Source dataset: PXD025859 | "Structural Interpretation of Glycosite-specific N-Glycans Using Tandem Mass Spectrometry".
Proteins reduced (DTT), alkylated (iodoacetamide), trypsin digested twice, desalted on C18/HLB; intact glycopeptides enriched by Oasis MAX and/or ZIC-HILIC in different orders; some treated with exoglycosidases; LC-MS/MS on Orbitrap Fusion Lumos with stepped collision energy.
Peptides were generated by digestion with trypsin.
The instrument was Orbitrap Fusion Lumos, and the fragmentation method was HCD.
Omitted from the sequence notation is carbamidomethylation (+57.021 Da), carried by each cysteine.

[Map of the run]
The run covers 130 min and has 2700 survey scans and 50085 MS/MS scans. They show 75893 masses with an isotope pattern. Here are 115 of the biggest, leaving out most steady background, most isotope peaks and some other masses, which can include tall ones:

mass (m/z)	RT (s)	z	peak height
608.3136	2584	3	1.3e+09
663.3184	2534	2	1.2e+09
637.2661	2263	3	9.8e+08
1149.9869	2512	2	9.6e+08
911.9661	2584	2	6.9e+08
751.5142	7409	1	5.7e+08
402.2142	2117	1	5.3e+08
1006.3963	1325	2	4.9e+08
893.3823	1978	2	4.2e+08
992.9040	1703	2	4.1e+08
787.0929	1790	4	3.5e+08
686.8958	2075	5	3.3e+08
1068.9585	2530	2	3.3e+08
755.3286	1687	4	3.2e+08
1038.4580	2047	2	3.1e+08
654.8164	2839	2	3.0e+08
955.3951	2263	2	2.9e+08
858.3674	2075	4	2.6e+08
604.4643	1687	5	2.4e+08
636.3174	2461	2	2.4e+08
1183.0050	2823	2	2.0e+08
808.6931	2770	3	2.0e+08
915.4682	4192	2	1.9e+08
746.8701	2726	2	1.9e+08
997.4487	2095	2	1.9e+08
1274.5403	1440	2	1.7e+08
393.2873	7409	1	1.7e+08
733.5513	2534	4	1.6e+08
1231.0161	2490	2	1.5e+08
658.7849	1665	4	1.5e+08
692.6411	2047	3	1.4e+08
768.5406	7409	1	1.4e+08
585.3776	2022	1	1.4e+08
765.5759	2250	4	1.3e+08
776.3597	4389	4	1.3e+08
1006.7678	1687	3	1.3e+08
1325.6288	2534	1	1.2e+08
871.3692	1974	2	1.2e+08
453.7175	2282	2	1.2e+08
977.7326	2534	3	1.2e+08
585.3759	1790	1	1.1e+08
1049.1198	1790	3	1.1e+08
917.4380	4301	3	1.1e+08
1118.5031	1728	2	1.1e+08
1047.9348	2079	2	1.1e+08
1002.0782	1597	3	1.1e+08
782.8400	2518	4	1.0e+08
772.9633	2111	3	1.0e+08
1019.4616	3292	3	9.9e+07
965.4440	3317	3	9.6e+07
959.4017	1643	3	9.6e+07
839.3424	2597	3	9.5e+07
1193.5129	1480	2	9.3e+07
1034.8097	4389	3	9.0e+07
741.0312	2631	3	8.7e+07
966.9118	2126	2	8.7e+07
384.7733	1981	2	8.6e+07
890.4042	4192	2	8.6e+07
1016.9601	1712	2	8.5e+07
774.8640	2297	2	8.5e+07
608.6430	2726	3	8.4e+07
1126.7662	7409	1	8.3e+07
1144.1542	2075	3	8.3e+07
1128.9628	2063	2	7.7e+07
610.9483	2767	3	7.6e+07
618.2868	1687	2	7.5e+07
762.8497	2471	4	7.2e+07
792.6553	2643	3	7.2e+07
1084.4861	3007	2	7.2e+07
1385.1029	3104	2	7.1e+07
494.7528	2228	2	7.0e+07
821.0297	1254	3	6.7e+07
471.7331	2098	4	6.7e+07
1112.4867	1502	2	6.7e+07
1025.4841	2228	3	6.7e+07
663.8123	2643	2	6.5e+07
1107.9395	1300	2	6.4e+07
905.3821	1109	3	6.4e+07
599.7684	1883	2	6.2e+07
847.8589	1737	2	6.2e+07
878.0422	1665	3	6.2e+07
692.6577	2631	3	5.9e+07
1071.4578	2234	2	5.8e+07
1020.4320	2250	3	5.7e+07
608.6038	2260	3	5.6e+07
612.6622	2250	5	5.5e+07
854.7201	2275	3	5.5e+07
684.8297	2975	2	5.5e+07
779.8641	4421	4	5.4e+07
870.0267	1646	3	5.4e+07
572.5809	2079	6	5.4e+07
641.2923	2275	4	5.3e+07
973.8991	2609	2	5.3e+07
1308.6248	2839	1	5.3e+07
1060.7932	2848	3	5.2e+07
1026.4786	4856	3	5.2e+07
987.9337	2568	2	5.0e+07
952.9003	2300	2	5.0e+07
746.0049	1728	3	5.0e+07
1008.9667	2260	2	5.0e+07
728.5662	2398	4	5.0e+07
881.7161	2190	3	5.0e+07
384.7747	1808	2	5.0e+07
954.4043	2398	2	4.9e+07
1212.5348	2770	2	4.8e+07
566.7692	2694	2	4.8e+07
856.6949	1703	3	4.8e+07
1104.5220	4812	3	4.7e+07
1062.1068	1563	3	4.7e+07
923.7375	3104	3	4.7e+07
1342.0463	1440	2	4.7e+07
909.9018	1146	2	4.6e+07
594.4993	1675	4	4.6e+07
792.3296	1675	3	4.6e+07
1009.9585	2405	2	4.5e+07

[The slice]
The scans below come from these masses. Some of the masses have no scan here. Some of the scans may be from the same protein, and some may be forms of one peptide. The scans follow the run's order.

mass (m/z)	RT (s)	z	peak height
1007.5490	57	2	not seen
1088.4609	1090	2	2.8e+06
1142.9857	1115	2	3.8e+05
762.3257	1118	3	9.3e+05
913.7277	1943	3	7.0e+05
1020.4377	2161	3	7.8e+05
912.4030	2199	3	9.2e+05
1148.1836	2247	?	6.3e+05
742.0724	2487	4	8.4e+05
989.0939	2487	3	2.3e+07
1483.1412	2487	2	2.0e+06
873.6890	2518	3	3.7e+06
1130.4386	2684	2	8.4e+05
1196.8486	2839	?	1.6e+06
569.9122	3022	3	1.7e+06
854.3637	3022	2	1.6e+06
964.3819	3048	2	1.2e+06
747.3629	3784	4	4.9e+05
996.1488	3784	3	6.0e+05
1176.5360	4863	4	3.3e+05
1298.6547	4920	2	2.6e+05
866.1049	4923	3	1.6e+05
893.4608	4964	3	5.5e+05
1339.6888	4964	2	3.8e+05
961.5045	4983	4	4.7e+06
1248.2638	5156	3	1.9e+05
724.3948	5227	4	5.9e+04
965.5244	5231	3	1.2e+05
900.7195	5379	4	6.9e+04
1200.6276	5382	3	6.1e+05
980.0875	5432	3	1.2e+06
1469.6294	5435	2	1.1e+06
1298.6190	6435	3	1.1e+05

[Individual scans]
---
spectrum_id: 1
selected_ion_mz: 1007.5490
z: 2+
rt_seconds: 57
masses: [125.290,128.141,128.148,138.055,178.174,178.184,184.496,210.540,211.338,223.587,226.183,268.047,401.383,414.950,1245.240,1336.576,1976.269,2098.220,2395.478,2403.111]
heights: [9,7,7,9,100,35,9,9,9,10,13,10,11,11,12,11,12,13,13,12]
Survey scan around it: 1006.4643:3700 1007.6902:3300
Proposed sequence: unidentified

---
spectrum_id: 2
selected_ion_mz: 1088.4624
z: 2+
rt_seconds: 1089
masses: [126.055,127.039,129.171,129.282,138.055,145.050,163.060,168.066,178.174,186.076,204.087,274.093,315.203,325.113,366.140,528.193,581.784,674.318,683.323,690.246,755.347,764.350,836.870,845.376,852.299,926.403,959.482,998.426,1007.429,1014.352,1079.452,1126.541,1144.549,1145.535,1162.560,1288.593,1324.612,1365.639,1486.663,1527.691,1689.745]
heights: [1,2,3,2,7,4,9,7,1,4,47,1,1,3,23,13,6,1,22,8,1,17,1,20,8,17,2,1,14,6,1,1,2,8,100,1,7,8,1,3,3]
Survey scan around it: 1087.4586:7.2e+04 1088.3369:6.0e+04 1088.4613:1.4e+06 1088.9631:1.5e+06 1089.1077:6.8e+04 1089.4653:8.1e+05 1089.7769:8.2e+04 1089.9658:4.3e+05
Proposed sequence: no reliable match

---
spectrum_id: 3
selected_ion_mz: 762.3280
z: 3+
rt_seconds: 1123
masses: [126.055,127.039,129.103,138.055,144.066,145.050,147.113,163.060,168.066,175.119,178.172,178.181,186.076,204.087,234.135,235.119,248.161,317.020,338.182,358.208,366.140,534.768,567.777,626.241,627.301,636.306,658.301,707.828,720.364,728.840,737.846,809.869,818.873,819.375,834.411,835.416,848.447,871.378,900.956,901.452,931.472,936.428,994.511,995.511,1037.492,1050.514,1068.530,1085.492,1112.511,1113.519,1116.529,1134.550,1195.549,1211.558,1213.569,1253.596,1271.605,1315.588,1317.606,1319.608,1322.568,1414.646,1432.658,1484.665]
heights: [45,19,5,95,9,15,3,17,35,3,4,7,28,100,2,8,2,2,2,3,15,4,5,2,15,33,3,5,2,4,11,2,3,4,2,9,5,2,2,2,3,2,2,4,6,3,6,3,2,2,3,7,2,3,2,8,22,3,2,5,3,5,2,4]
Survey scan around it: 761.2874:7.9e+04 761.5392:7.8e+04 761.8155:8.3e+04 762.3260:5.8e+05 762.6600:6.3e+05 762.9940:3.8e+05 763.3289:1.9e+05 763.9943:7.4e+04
Proposed sequence: HPNCVNVTK carrying about 1216 Da of N-glycan of unsettled composition - very likely
Ions assigned:
129.103 y_1-H2O
138.055 HexNAc fragment oxonium
144.066 HexNAc fragment oxonium
147.113 y_1
168.066 HexNAc-2H2O oxonium
186.076 HexNAc-H2O oxonium
204.087 HexNAc oxonium
235.119 b_2
248.161 y_2
366.140 HexHexNAc oxonium
534.768 Y0++
636.306 Y1++
720.364 y_6
737.846 Y2++
818.873 Y3++
819.375 Y3++ 13C
834.411 y_7
931.472 y_8
1068.530 Y0
1271.605 Y1

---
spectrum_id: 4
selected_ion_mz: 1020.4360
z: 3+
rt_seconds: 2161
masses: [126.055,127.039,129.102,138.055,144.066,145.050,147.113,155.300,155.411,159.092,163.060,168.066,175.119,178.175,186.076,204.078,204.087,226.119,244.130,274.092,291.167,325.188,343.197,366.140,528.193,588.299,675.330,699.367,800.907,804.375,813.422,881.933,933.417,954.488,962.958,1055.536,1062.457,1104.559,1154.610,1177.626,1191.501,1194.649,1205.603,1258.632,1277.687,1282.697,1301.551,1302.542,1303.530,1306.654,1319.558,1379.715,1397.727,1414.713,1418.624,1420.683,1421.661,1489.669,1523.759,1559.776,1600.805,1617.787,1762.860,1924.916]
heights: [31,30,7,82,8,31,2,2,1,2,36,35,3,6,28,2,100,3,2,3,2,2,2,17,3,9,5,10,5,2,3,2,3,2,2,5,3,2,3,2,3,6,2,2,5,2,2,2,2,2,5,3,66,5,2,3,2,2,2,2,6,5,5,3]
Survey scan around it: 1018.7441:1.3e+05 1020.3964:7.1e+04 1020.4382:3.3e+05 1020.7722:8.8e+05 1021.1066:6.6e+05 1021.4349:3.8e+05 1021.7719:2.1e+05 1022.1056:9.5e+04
Proposed sequence: DKVTFIN[Glycan:HexNAc2Hex9]TTR - very likely
Ions assigned:
138.055 HexNAc fragment oxonium
144.066 HexNAc fragment oxonium
168.066 HexNAc-2H2O oxonium
175.119 y_1
186.076 HexNAc-H2O oxonium
204.087 HexNAc oxonium
226.119 b_2-H2O
244.130 b_2
325.188 b_3-H2O
343.197 b_3
366.140 HexHexNAc oxonium
528.193 Hex2HexNAc oxonium
588.299 Y3+++
699.367 Y1++
800.907 Y2++
881.933 Y3++
962.958 Y4++
1194.649 Y0
1397.727 Y1
1600.805 Y2
1762.860 Y3
1924.916 Y4

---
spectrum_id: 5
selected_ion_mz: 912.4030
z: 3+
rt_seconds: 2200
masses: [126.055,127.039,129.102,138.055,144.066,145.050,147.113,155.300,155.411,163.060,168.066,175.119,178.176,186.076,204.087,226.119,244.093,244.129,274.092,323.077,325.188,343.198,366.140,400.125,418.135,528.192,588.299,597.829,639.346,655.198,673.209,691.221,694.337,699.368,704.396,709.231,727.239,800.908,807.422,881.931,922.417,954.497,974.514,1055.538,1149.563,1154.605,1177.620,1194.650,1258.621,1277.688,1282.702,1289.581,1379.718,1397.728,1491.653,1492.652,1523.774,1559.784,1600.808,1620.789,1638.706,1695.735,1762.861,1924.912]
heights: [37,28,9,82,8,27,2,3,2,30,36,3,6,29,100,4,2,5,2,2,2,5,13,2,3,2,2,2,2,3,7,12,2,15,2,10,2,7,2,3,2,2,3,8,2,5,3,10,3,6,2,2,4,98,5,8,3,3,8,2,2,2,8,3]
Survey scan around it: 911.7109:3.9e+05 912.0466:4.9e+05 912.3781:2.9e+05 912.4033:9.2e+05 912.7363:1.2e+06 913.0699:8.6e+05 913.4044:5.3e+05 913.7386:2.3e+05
Proposed sequence: DKVTFIN[Glycan:HexNAc2Hex7]TTR - very likely
Ions assigned:
138.055 HexNAc fragment oxonium
144.066 HexNAc fragment oxonium
168.066 HexNAc-2H2O oxonium
175.119 y_1
186.076 HexNAc-H2O oxonium
204.087 HexNAc oxonium
226.119 b_2-H2O
244.129 b_2
325.188 b_3-H2O
343.198 b_3
366.140 HexHexNAc oxonium
528.192 Hex2HexNAc oxonium
588.299 Y3+++
597.829 Y0++
699.368 Y1++
704.396 b_6
800.908 Y2++
881.931 Y3++
1194.650 Y0
1397.728 Y1
1600.808 Y2
1762.861 Y3
1924.912 Y4

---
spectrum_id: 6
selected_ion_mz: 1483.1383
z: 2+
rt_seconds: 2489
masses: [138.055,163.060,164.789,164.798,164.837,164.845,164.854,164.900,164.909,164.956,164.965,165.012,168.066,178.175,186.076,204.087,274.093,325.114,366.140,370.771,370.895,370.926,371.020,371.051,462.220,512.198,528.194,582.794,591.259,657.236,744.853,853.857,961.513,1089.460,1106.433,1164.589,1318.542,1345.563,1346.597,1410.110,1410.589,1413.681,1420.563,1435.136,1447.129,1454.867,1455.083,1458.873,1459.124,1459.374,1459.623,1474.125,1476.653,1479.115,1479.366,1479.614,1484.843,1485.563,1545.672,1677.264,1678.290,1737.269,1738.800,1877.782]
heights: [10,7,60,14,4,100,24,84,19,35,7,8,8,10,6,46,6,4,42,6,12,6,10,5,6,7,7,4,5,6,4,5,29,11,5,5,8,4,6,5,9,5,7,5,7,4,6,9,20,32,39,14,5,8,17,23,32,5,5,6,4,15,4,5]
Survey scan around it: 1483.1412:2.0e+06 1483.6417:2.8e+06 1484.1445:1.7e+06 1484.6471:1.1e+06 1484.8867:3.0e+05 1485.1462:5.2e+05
Proposed sequence: VTEGVTEEEDKEAQGQEGEEAEEGEEK - very likely
Ions assigned:
462.220 y_4
591.259 y_5
1089.460 b_10
1106.433 y_10
1318.542 y_24++
1345.563 b_25++
1346.597 b_12
1420.563 y_13
1474.125 precursor-H2O++
1545.672 b_14

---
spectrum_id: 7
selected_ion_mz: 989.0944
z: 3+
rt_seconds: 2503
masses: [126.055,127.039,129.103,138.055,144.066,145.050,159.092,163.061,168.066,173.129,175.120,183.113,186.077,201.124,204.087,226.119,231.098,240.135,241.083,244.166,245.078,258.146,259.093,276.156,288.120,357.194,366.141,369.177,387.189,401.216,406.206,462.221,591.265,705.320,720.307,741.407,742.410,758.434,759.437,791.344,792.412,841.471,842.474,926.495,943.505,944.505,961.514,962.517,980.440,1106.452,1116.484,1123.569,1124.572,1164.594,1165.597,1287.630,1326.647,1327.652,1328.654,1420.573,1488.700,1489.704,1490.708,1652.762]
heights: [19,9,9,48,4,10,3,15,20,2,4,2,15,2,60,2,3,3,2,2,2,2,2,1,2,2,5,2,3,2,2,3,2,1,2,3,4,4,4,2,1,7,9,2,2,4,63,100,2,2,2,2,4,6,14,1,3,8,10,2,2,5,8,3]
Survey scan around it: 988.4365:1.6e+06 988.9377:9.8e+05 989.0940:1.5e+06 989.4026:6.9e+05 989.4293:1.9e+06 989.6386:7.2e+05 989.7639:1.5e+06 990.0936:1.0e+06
Same neutral mass as scan 6, at another charge and at about the same time. Recurring here: scan 6's y_4, y_5, y_10 and y_13.
Proposed sequence: VTEGVTEEEDKEAQGQEGEEAEEGEEK - very likely
Ions assigned:
129.103 y_1-H2O
173.129 a_2
183.113 b_2-H2O
201.124 b_2
258.146 y_2-H2O
276.156 y_2
369.177 b_4-H2O
387.189 b_4
462.221 y_4
591.265 y_5
720.307 y_6
791.344 y_7
1106.452 y_10
1420.573 y_13

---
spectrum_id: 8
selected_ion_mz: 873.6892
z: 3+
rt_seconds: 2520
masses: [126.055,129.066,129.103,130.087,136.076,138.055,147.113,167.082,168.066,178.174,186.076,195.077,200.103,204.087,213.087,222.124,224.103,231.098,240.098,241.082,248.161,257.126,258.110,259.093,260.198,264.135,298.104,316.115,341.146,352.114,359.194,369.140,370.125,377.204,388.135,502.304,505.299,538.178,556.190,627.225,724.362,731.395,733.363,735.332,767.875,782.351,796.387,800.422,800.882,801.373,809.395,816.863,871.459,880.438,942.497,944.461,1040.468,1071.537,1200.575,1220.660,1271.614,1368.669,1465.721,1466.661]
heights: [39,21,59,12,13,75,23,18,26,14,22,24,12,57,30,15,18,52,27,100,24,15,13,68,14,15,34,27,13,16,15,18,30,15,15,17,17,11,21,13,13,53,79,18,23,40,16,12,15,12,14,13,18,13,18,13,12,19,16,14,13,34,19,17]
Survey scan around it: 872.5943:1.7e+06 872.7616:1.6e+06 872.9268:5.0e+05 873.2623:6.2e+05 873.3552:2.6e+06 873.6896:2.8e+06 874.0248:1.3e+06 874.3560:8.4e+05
Proposed sequence: EEEEGAAATS[Phospho]PPAEEAAS[Phospho]PEKETK selected as M+1 - near certain
Ions assigned:
129.066 GA internal
129.103 y_1-H2O
130.087 y_1-NH3
147.113 y_1
200.103 GAA internal
231.098 a_2
240.098 EGA-H2O internal
241.082 b_2-H2O
248.161 y_2
258.110 EGA internal
259.093 b_2
298.104 EEG-H2O internal
316.115 EEG internal
359.194 y_3-H2O
370.125 b_3-H2O
377.204 y_3
388.135 b_3
505.299 y_4
556.190 b_5-H2O
627.225 b_6-H2O
731.395 y_6
733.363 y_14-H3PO4++
782.351 y_14++
800.422 y_7-H3PO4
816.863 y_15-H3PO4++
871.459 y_8-H3PO4
942.497 y_9-H3PO4
1040.468 y_9
1071.537 y_10-H3PO4
1200.575 y_11-H3PO4
1271.614 y_12-H3PO4
1368.669 y_13-H3PO4
1465.721 y_14-H3PO4

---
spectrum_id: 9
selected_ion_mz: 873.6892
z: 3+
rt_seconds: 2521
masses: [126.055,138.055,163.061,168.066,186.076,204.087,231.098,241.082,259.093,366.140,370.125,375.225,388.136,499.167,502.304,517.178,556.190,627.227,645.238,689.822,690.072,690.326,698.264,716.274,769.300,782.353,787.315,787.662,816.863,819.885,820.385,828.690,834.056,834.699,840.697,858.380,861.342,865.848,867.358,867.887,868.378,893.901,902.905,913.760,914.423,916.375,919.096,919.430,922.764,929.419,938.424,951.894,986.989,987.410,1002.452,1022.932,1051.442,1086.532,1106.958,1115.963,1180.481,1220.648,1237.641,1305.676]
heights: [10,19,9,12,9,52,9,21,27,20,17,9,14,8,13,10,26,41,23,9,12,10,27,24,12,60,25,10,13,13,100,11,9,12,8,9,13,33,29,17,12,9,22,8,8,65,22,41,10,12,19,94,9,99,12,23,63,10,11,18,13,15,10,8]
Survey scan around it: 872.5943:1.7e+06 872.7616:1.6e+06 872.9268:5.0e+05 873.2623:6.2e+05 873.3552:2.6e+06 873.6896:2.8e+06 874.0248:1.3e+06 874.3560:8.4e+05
Proposed sequence: EEEEGAAATS[Phospho]PPAEEAAS[Phospho]PEKETK selected as M+1 - likely or EEEEGAAATS[Phospho]PPAEEAASPEKET[Phospho]K selected as M+1 - long shot or EEEEGAAATSPPAEEAAS[Phospho]PEKET[Phospho]K selected as M+1 - long shot
Positional isomers that this scan does not fully resolve.
Ions assigned for the first candidate:
231.098 a_2
241.082 b_2-H2O
259.093 b_2
370.125 b_3-H2O
388.136 b_3
499.167 b_4-H2O
517.178 b_4
556.190 b_5-H2O
627.227 b_6-H2O
645.238 b_6
698.264 b_7-H2O
716.274 b_7
769.300 b_8-H2O
782.353 y_14++
787.315 b_8
816.863 y_15-H3PO4++
840.697 precursor-H3PO4+++
865.848 y_15++
867.358 precursor-H2O+++
902.905 y_17-H3PO4++
916.375 y_16++
938.424 y_18-H3PO4++
951.894 y_17++
987.410 y_18++
1002.452 y_20-H3PO4++
1022.932 y_19++
1051.442 y_20++
1106.958 y_21-H2O++
1115.963 y_21++
1180.481 y_22++

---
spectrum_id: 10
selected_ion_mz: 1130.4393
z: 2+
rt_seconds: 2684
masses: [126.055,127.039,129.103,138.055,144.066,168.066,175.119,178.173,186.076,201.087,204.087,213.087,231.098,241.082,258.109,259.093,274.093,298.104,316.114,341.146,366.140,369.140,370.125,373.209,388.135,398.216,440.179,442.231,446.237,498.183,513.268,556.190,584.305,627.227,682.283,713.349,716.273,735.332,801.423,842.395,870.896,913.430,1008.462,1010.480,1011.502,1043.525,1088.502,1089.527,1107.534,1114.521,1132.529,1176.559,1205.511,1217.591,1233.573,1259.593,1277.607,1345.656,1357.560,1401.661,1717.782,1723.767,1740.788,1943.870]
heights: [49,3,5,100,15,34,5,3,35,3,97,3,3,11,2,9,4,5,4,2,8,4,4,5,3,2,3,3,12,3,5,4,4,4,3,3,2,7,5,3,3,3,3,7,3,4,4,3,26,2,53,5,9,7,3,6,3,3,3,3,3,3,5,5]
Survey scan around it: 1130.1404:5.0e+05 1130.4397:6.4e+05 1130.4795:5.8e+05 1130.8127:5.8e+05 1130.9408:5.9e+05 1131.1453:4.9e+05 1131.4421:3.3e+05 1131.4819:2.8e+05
Proposed sequence: EEEEGAAATS[Phospho]PPAEEAAS[Phospho]PEK - likely or EEEEGAAAT[Phospho]SPPAEEAAS[Phospho]PEK - long shot
Positional isomers that this scan does not fully resolve.
Ions assigned for the first candidate:
129.103 y_1-H2O
231.098 a_2
241.082 b_2-H2O
259.093 b_2
370.125 b_3-H2O
373.209 y_3
388.135 b_3
442.231 y_4-H3PO4
513.268 y_5-H3PO4
556.190 b_5-H2O
584.305 y_6-H3PO4
627.227 b_6-H2O
682.283 y_6
713.349 y_7-H3PO4
716.273 b_7
842.395 y_8-H3PO4
913.430 y_9-H3PO4
1010.480 y_10-H3PO4
1107.534 y_11-H3PO4
1205.511 y_11

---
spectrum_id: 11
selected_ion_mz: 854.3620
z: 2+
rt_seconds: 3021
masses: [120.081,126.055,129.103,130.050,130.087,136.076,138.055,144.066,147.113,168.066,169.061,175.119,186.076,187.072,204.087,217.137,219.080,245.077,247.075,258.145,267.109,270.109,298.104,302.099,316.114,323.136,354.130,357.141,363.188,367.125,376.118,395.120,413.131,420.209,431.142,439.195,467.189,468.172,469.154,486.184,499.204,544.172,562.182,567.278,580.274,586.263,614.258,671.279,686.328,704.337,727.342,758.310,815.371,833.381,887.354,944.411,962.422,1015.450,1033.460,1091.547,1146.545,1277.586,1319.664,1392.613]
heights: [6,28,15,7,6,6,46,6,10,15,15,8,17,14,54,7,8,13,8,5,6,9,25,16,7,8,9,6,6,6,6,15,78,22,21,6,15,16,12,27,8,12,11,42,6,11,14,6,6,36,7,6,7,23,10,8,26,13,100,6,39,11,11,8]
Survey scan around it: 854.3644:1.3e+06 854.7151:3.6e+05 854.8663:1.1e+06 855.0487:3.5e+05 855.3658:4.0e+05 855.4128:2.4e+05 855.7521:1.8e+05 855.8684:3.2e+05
Proposed sequence: EGEDMIAEEHFGSEK - near certain
Ions assigned:
120.081 imm(F)
129.103 y_1-H2O
130.087 y_1-NH3
147.113 y_1
169.061 b_2-H2O
187.072 b_2
219.080 DM-CO internal
245.077 ED internal
247.075 DM internal
258.145 y_2-H2O
267.109 EH internal
298.104 b_3-H2O
302.099 GED internal
316.114 b_3
363.188 y_3
376.118 EDM internal
413.131 b_4-H2O
420.209 y_4
431.142 b_4
467.189 AEEH internal
544.172 b_5-H2O
562.182 b_5
567.278 y_5
686.328 y_6-H2O
704.337 y_6
815.371 y_7-H2O
833.381 y_7
944.411 y_8-H2O
962.422 y_8
1015.450 y_9-H2O
1033.460 y_9
1146.545 y_10
1277.586 y_11
1392.613 y_12

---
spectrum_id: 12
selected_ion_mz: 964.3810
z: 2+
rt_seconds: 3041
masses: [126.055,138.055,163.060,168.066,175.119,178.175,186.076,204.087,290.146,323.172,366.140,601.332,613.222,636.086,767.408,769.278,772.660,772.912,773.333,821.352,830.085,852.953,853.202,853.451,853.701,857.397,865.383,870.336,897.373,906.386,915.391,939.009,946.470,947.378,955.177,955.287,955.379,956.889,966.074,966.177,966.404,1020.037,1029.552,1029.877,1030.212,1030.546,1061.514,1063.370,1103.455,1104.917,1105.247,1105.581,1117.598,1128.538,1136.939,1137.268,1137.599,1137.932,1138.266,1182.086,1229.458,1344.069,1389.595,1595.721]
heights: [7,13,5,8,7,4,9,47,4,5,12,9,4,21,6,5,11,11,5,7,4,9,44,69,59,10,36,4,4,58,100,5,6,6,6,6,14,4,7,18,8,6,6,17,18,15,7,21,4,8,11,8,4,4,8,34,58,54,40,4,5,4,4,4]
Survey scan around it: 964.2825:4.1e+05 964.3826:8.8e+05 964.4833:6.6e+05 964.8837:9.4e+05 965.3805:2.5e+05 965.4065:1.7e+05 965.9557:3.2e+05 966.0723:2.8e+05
Proposed sequence: TSS[Phospho]KES[Phospho]SPVPS[Phospho]PTLDR - long shot or T[Phospho]SS[Phospho]KESSPVPS[Phospho]PTLDR - long shot or TSS[Phospho]KESS[Phospho]PVPS[Phospho]PTLDR - long shot
Positional isomers that this scan does not fully resolve.
Ions assigned for the first candidate:
175.119 y_1
290.146 y_2
601.332 y_5
613.222 b_5
767.408 y_7-H3PO4
769.278 b_7-H3PO4
821.352 y_14-H3PO4++
865.383 y_7
870.336 y_14++
915.391 precursor-H3PO4++
955.379 precursor-H2O++
1061.514 y_9
1063.370 b_9
1229.458 b_11-H3PO4

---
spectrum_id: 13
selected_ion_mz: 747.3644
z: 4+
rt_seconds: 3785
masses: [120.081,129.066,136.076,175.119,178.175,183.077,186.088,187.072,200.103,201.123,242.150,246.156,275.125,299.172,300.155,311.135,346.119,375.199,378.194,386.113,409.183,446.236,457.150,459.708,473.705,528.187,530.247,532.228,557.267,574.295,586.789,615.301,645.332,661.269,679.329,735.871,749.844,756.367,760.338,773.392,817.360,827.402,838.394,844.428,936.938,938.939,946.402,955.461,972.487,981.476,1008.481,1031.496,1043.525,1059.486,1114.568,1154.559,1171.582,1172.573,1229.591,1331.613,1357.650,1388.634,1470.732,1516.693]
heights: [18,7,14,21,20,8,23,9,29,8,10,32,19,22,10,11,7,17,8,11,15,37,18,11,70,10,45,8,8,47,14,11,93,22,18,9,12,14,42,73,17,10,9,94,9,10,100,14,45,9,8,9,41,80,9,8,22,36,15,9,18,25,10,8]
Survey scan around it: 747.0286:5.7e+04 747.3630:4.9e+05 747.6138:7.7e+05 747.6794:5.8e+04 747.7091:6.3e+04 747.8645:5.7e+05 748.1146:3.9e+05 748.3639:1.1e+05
Proposed sequence: HHQEEVGELLGQIQGCGAAQAQAQAEAR - near certain
Ions assigned:
129.066 GA internal
175.119 y_1
186.088 GQ internal
187.072 GE internal
200.103 AQ internal
242.150 QI internal
246.156 y_2
275.125 b_2
299.172 LGQ internal
300.155 GEL internal
346.119 QGC internal
375.199 y_3
378.194 y_7-H2O++
409.183 b_7++
446.236 y_4
473.705 b_8++
530.247 b_9++
532.228 b_4
557.267 y_5-NH3
574.295 y_5
586.789 b_10++
615.301 b_11++
645.332 y_6
661.269 b_5
679.329 b_12++
735.871 b_13++
749.844 y_15-H2O++
756.367 y_7-NH3
760.338 b_6
773.392 y_7
817.360 b_7
827.402 y_8-NH3
844.428 y_8
936.938 b_17++
946.402 b_8
955.461 y_9-NH3
972.487 y_9
1031.496 a_9
1043.525 y_10
1059.486 b_9
1114.568 y_11
1154.559 b_10-H2O
1171.582 y_12
1172.573 b_10
1229.591 b_11
1331.613 y_13
1357.650 b_12
1388.634 y_14
1470.732 b_13
1516.693 y_15

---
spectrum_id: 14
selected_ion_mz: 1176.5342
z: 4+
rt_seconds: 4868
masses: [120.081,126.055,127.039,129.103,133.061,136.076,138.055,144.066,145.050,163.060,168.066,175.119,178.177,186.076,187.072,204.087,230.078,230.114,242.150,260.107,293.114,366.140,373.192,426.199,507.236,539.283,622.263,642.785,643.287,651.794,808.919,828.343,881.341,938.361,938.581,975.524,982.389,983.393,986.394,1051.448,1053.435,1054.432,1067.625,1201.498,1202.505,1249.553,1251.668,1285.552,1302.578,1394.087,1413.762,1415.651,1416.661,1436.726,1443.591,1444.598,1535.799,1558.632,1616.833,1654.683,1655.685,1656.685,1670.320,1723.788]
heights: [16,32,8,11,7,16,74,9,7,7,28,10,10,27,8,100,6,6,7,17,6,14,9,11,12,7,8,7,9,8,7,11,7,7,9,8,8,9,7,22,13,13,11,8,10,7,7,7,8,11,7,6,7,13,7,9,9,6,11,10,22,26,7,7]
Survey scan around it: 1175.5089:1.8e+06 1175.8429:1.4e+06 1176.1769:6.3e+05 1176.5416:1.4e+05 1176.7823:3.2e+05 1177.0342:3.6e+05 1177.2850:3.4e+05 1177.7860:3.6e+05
Proposed sequence: no reliable match

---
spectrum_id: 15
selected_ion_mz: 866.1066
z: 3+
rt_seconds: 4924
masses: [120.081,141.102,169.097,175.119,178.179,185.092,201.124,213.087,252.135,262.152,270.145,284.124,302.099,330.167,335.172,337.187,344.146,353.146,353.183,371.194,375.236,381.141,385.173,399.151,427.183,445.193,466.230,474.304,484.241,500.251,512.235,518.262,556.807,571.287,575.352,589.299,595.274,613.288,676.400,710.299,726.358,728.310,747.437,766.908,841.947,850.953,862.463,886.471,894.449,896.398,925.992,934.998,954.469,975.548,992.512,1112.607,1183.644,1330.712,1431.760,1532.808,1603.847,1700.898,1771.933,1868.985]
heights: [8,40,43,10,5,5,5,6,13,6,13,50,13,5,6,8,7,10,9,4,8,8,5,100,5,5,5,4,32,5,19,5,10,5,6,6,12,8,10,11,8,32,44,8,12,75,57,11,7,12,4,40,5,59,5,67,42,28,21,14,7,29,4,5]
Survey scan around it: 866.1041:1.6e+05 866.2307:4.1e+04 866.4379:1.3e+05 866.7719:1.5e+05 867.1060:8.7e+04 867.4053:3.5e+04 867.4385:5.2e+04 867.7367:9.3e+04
Proposed sequence: PADDLTDPAPATTFAHLDATTVLSR - near certain
Ions assigned:
120.081 imm(F)
141.102 a_2
169.097 b_2
175.119 y_1
185.092 DP-CO internal
201.124 TV internal
213.087 DP internal
252.135 PAT-H2O internal
262.152 y_2
270.145 PAT internal
284.124 b_3
302.099 ADD internal
330.167 DLT internal
337.187 PAPA internal
344.146 DDL internal
371.194 PATT internal
375.236 y_3
381.141 b_4-H2O
385.173 TDPA internal
399.151 b_4
445.193 DDLT internal
474.304 y_4
484.241 a_5
512.235 b_5
518.262 PATTF internal
556.807 y_10++
575.352 y_5
589.299 PATTFA internal
595.274 b_6-H2O
613.288 b_6
676.400 y_6
710.299 b_7-H2O
728.310 b_7
747.437 y_7
766.908 y_14++
841.947 y_16-H2O++
850.953 y_16++
862.463 y_8
886.471 y_17++
896.398 b_9
925.992 y_18-H2O++
934.998 y_18++
975.548 y_9
992.512 y_19++
1112.607 y_10
1183.644 y_11
1330.712 y_12
1431.760 y_13
1532.808 y_14
1603.847 y_15
1700.898 y_16
1771.933 y_17
1868.985 y_18

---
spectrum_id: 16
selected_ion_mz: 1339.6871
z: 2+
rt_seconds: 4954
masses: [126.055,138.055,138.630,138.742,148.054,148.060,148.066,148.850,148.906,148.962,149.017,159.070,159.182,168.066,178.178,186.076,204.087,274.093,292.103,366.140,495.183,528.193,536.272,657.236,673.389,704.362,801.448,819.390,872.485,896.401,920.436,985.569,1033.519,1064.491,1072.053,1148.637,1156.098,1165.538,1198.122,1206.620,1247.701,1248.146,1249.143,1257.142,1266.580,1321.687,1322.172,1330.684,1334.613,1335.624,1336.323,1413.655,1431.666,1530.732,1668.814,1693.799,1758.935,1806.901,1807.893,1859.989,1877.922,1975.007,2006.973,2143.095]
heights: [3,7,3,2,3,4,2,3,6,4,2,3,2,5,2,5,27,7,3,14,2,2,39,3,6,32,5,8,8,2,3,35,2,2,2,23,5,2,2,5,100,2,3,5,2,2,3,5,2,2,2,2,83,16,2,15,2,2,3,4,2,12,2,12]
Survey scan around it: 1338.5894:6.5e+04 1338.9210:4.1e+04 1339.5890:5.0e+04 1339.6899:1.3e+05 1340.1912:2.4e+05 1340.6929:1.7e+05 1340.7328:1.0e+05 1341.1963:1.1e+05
Proposed sequence: KGSITSVQAIYVPADDLTDPAPATTF - near certain
Ions assigned:
536.272 y_5
673.389 b_7
704.362 y_7
801.448 b_8
819.390 y_8
872.485 b_9
920.436 y_9
985.569 b_10
1033.519 y_10
1072.053 b_21++
1148.637 b_11
1156.098 b_23++
1206.620 b_24++
1247.701 b_12
1248.146 b_25-H2O++
1257.142 b_25++
1330.684 precursor-H2O++
1334.613 y_13
1335.624 y_13 13C
1413.655 y_14-H2O
1431.666 y_14
1530.732 y_15
1693.799 y_16
1758.935 b_17
1859.989 b_18
1877.922 y_18
1975.007 b_19
2143.095 b_21

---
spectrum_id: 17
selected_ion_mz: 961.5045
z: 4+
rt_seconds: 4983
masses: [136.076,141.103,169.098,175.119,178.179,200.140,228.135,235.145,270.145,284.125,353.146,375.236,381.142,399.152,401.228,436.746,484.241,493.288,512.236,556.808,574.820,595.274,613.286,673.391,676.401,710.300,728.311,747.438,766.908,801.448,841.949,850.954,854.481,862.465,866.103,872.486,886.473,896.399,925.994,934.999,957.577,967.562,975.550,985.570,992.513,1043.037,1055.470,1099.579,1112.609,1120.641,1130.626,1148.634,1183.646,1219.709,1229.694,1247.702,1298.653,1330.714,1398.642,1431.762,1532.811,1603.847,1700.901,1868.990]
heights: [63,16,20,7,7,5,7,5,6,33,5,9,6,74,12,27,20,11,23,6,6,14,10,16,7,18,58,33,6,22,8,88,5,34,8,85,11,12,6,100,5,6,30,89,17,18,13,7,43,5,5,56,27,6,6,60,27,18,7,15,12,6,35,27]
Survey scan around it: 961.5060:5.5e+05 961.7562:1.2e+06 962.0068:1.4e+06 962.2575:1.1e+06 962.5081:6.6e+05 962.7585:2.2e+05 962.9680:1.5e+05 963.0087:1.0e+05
Relative to scan 16, this peptide measures about 1164.63 Da heavier. The peaks in common include scan 16's b_7, b_8, b_9, b_10, b_11 and b_12. Shifted by that mass: scan 16's y_5 to 1700.901 (y_16 here), y_7 to 1868.990 (y_18 here).
Proposed sequence: KGSITSVQAIYVPADDLTDPAPATTFAHLDATTVLSR - near certain
Ions assigned:
136.076 imm(Y)
169.098 b_2-NH3
175.119 y_1
200.140 VQ-CO internal
228.135 VQ internal
235.145 b_5-H2O++
270.145 PAT internal
284.125 PAD internal
375.236 y_3
399.152 PADD internal
401.228 b_8++
436.746 b_9++
493.288 b_10++
512.236 PADDL internal
556.808 y_10++
574.820 b_11++
613.286 PADDLT internal
673.391 b_7
676.401 y_6
747.438 y_7
766.908 y_14++
801.448 b_8
841.949 y_16-H2O++
850.954 y_16++
854.481 b_9-H2O
862.465 y_8
866.103 y_25+++
872.486 b_9
886.473 y_17++
925.994 y_18-H2O++
934.999 y_18++
957.577 a_10
967.562 b_10-H2O
975.550 y_9
985.570 b_10
992.513 y_19++
1043.037 y_20++
1099.579 y_21++
1112.609 y_10
1120.641 a_11
1130.626 b_11-H2O
1148.634 b_11
1183.646 y_11
1219.709 a_12
1229.694 b_12-H2O
1247.702 b_12
1298.653 y_25++
1330.714 y_12
1431.762 y_13
1532.811 y_14
1603.847 y_15
1700.901 y_16
1868.990 y_18

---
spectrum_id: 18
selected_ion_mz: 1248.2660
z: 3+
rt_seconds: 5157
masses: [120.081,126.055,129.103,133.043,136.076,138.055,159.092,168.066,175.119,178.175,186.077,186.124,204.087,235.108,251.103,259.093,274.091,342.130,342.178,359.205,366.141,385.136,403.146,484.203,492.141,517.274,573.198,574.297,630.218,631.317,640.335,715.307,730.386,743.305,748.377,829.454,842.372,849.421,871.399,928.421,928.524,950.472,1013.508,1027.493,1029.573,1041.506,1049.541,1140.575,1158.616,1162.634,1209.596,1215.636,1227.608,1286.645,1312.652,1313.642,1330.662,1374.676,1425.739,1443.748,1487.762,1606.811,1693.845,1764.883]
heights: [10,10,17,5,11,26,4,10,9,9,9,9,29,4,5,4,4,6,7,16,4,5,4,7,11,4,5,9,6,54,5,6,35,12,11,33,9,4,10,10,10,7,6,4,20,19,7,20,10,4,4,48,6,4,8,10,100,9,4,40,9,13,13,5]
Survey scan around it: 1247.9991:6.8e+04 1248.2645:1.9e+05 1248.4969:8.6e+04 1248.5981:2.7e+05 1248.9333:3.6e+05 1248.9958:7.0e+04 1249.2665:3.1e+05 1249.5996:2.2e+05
Proposed sequence: LGKPEDCAGIVSFLCSEDASYIN[Deamidated]GETVVVGGGTPSR - near certain
Ions assigned:
120.081 imm(F)
133.043 imm(C(cam))
136.076 imm(Y)
175.119 y_1
186.124 GK internal
235.108 SF internal
251.103 SY internal
342.130 PED internal
342.178 y_3-NH3
359.205 y_3
403.146 SEDA internal
492.141 CSED internal
517.274 y_5
573.198 PEDCA internal
574.297 y_6
630.218 PEDCAG internal
631.317 y_7
640.335 b_6
730.386 y_8
829.454 y_9
871.399 b_8
928.421 b_9
928.524 y_10
1013.508 a_10
1029.573 y_11
1041.506 b_10
1140.575 b_11
1158.616 y_12
1209.596 b_12-H2O
1215.636 y_13
1227.608 b_12
1312.652 y_14-H2O
1313.642 y_14-NH3
1330.662 y_14
1374.676 b_13
1425.739 y_15-H2O
1443.748 y_15
1487.762 b_14
1606.811 y_16
1693.845 y_17
1764.883 y_18

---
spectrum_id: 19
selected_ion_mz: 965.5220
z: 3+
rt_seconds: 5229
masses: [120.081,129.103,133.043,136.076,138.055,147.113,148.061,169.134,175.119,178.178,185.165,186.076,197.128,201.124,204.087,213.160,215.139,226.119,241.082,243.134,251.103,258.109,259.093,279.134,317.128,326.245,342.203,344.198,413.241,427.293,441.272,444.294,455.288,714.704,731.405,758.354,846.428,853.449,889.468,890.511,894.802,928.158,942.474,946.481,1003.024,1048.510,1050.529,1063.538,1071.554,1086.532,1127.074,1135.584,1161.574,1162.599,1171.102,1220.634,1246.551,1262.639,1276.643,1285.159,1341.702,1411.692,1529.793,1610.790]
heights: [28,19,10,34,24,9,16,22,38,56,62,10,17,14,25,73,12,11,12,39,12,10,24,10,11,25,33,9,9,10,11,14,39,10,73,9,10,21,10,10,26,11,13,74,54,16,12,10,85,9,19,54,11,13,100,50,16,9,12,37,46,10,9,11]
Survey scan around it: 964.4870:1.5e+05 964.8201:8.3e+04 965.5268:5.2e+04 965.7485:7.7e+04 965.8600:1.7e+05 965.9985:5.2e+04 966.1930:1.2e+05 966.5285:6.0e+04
Proposed sequence: LVLEVAQHLGESTVRTIAMDGTEGLVR - near certain
Ions assigned:
175.119 y_1
185.165 a_2
197.128 TI-H2O internal
201.124 TV internal
213.160 b_2
215.139 TI internal
243.134 LE internal
326.245 b_3
342.203 VLE internal
413.241 LEVA internal
427.293 a_4
441.272 VLEV internal
444.294 y_4
455.288 b_4
731.405 y_7
846.428 y_8
853.449 y_16++
890.511 b_8
894.802 y_25+++
946.481 y_18++
1003.024 y_19++
1048.510 y_10
1071.554 y_20++
1127.074 y_21-NH3++
1135.584 y_21++
1171.102 y_22++
1220.634 y_23++
1262.639 y_12
1276.643 y_24-NH3++
1285.159 y_24++
1341.702 y_25++

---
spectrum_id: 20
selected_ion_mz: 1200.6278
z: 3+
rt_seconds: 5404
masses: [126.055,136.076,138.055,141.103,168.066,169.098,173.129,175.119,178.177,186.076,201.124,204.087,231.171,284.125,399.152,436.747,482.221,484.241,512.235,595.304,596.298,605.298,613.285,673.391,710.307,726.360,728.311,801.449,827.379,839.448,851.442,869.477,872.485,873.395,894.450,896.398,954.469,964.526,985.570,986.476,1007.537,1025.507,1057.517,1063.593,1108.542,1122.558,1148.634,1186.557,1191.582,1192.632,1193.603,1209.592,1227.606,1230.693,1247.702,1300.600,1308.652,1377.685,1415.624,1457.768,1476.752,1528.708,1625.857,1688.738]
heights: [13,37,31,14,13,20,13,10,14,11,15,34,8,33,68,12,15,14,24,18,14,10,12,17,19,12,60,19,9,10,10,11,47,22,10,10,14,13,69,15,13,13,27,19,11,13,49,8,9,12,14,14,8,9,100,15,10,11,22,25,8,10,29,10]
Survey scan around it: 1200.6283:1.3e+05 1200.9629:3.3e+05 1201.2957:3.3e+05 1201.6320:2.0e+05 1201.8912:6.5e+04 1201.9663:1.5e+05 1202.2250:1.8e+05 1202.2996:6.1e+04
Against scan 17, this peptide measures about 243.13 Da lighter. Shared peaks include that scan's b_7, b_8, b_9, b_9++, b_10, b_11 and b_12. Moved by the same mass: that scan's y_10 to 869.477 (y_8 here), y_16 to 1457.768 (y_14 here), y_18 to 1625.857 (y_16 here).
Proposed sequence: KGSITSVQAIYVPADDLTDPAPATTFAHLDATTVL - very likely
Ions assigned:
136.076 imm(Y)
169.098 b_2-NH3
231.171 y_2
284.125 PAD internal
399.152 PADD internal
436.747 b_9++
512.235 PADDL internal
613.285 PADDLT internal
673.391 b_7
801.449 b_8
869.477 y_8
872.485 b_9
985.570 b_10
1148.634 b_11
1247.702 b_12
1457.768 y_14
1625.857 y_16

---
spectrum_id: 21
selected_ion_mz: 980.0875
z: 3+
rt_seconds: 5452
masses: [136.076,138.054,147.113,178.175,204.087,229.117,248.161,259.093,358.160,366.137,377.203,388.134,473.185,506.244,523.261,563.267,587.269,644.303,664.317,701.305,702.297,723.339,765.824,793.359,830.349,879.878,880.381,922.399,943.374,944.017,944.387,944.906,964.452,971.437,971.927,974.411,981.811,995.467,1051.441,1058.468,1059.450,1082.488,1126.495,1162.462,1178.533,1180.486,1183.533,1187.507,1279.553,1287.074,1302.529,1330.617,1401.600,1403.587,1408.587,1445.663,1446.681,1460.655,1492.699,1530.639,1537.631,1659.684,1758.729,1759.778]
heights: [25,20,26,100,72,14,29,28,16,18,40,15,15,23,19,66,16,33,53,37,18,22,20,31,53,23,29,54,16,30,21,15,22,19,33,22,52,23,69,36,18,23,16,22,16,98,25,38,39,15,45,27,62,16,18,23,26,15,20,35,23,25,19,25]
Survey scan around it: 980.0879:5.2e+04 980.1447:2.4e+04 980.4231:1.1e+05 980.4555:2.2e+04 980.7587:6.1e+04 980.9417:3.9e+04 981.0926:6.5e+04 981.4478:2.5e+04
Proposed sequence: EQSELDQDLEDVEEVEEEETGEETK - near certain
Ions assigned:
147.113 y_1
229.117 LD internal
248.161 y_2
259.093 EE internal
358.160 ELD internal
377.203 y_3
388.134 EEE internal
473.185 DLED internal
506.244 y_4
563.267 y_5
587.269 b_5
664.317 y_6
702.297 b_6
793.359 y_7
830.349 b_7
922.399 y_8
974.411 precursor-NH3+++
1051.441 y_9
1058.468 b_9
1162.462 y_10-H2O
1180.486 y_10
1187.507 b_10
1279.553 y_11
1302.529 b_11
1401.600 b_12
1408.587 y_12
1530.639 b_13
1537.631 y_13
1659.684 b_14

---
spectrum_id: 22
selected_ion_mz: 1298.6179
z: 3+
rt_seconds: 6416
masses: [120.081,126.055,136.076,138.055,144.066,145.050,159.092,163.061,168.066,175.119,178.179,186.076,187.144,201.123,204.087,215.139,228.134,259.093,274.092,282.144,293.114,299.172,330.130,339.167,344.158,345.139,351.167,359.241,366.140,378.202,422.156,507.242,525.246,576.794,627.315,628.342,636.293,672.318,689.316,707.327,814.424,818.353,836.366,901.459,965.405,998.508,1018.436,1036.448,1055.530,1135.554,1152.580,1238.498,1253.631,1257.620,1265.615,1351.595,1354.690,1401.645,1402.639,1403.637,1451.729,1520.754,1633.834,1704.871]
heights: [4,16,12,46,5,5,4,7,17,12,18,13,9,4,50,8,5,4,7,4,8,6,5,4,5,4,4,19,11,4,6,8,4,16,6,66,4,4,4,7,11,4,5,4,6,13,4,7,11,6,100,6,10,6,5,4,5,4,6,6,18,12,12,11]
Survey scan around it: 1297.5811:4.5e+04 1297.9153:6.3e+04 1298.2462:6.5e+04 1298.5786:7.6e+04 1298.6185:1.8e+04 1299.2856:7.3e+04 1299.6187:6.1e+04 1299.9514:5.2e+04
Proposed sequence: TLYEEAEEASDISQQVANLAIS[Phospho]PTTPGPSWPGDALR - near certain
Ions assigned:
136.076 imm(Y)
159.092 imm(W)
175.119 y_1
187.144 a_2
201.123 IS internal
215.139 b_2
228.134 QV internal
259.093 EE internal
293.114 YE internal
299.172 QVA internal
330.130 EEA internal
339.167 PGPS internal
344.158 SQQ internal
359.241 y_3
378.202 b_3
422.156 YEE internal
507.242 b_4
525.246 PGPSW internal
576.794 y_11++
627.315 y_12++
628.342 y_6
636.293 b_5
689.316 b_6-H2O
707.327 b_6
814.424 y_7
818.353 b_7-H2O
836.366 b_7
901.459 y_8
965.405 b_8
998.508 y_9
1018.436 b_9-H2O
1036.448 b_9
1055.530 y_10
1135.554 y_11-NH3
1152.580 y_11
1238.498 b_11
1253.631 y_12
1351.595 b_12
1354.690 y_13
1451.729 y_14
1520.754 y_15-H3PO4
1633.834 y_16-H3PO4
1704.871 y_17-H3PO4

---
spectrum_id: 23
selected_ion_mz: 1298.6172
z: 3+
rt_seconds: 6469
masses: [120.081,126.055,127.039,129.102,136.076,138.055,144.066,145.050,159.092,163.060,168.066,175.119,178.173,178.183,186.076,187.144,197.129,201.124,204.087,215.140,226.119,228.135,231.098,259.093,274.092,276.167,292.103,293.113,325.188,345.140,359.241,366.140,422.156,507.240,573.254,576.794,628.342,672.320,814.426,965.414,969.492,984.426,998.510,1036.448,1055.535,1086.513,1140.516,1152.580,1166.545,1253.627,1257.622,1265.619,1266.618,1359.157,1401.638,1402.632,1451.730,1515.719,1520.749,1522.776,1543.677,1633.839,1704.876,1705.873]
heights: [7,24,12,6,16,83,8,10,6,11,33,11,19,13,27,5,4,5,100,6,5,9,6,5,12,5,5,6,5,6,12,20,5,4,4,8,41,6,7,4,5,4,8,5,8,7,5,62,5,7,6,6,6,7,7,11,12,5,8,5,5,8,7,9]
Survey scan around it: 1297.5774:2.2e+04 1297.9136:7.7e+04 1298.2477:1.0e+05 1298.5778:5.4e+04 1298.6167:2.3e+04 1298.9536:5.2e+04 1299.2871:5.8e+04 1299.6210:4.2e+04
Same precursor as scan 22. The peaks in common include scan 22's y_6, y_7, y_9, y_10, y_11, y_11++, y_12 and y_14.
Proposed sequence: TLYEEAEEASDISQQVANLAIS[Phospho]PTTPGPSWPGDALR - very likely
Ions assigned:
136.076 imm(Y)
159.092 imm(W)
175.119 y_1
187.144 a_2
197.129 b_2-H2O
215.140 b_2
359.241 y_3
422.156 YEE internal
507.240 b_4
576.794 y_11++
628.342 y_6
814.426 y_7
965.414 b_8
998.510 y_9
1036.448 b_9
1055.535 y_10
1152.580 y_11
1253.627 y_12
1451.730 y_14
1520.749 y_15-H3PO4
1633.839 y_16-H3PO4
1704.876 y_17-H3PO4
1705.873 y_17-H3PO4 13C

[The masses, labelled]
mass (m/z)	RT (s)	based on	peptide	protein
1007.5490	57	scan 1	not assigned	-
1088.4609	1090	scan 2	not assigned	-
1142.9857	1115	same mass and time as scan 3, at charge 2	HPNCVNVTK plus an N-glycan near 1216 Da; its composition is open	Cemip2
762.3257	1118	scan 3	HPNCVNVTK, glycosylated (about 1216 Da of glycan, composition uncertain)	Cemip2
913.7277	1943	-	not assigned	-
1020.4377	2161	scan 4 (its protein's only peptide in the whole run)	DKVTFIN[Glycan:HexNAc2Hex9]TTR	Itgam (rests on one peptide)
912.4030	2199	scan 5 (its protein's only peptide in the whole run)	DKVTFIN[Glycan:HexNAc2Hex7]TTR	Itgam (rests on one peptide)
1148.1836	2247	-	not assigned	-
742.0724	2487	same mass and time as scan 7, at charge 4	VTEGVTEEEDKEAQGQEGEEAEEGEEK	Nefh
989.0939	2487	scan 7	VTEGVTEEEDKEAQGQEGEEAEEGEEK	Nefh
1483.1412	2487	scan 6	VTEGVTEEEDKEAQGQEGEEAEEGEEK	Nefh
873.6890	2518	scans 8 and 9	EEEEGAAATS[Phospho]PPAEEAAS[Phospho]PEKETK selected as M+1	Nefh
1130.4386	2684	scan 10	EEEEGAAATS[Phospho]PPAEEAAS[Phospho]PEK (site uncertain)	Nefh
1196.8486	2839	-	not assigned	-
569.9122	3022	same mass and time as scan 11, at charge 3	EGEDMIAEEHFGSEK	Sptbn1
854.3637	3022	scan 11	EGEDMIAEEHFGSEK	Sptbn1
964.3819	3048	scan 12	TSS[Phospho]KES[Phospho]SPVPS[Phospho]PTLDR (only a guess)	Sptbn1, if the peptide is right
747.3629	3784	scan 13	HHQEEVGELLGQIQGCGAAQAQAQAEAR	Nefh
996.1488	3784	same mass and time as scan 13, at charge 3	HHQEEVGELLGQIQGCGAAQAQAQAEAR	Nefh
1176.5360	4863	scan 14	not assigned	-
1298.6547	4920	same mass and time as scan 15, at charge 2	PADDLTDPAPATTFAHLDATTVLSR	Atp5f1b
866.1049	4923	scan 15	PADDLTDPAPATTFAHLDATTVLSR	Atp5f1b
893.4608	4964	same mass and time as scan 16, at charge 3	KGSITSVQAIYVPADDLTDPAPATTF	Atp5f1b
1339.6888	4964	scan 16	KGSITSVQAIYVPADDLTDPAPATTF	Atp5f1b
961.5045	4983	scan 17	KGSITSVQAIYVPADDLTDPAPATTFAHLDATTVLSR	Atp5f1b
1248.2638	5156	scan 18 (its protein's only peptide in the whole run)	LGKPEDCAGIVSFLCSEDASYIN[Deamidated]GETVVVGGGTPSR	Dhrs4 (rests on one peptide)
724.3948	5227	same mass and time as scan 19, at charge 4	LVLEVAQHLGESTVRTIAMDGTEGLVR	Atp5f1b
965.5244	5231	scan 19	LVLEVAQHLGESTVRTIAMDGTEGLVR	Atp5f1b
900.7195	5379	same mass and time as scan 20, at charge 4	KGSITSVQAIYVPADDLTDPAPATTFAHLDATTVL	Atp5f1b
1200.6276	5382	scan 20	KGSITSVQAIYVPADDLTDPAPATTFAHLDATTVL	Atp5f1b
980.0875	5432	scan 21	EQSELDQDLEDVEEVEEEETGEETK	Nap1l1
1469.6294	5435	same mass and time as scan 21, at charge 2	EQSELDQDLEDVEEVEEEETGEETK	Nap1l1
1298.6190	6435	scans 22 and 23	TLYEEAEEASDISQQVANLAIS[Phospho]PTTPGPSWPGDALR	Ncdn

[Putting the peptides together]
- Scans 6, 7, 8, 9, 10 and 13: 4 peptides of Neurofilament heavy polypeptide (Nefh, P19246). These scans cover residues 231-258 and 464-514 of its 1090 residues.
- Scans 15, 16, 17, 19 and 20: 5 peptides of ATP synthase F(1) complex catalytic subunit beta, mitochondrial (Atp5f1b, P56480). These scans cover residues 95-121 and 351-387 of its 529 residues.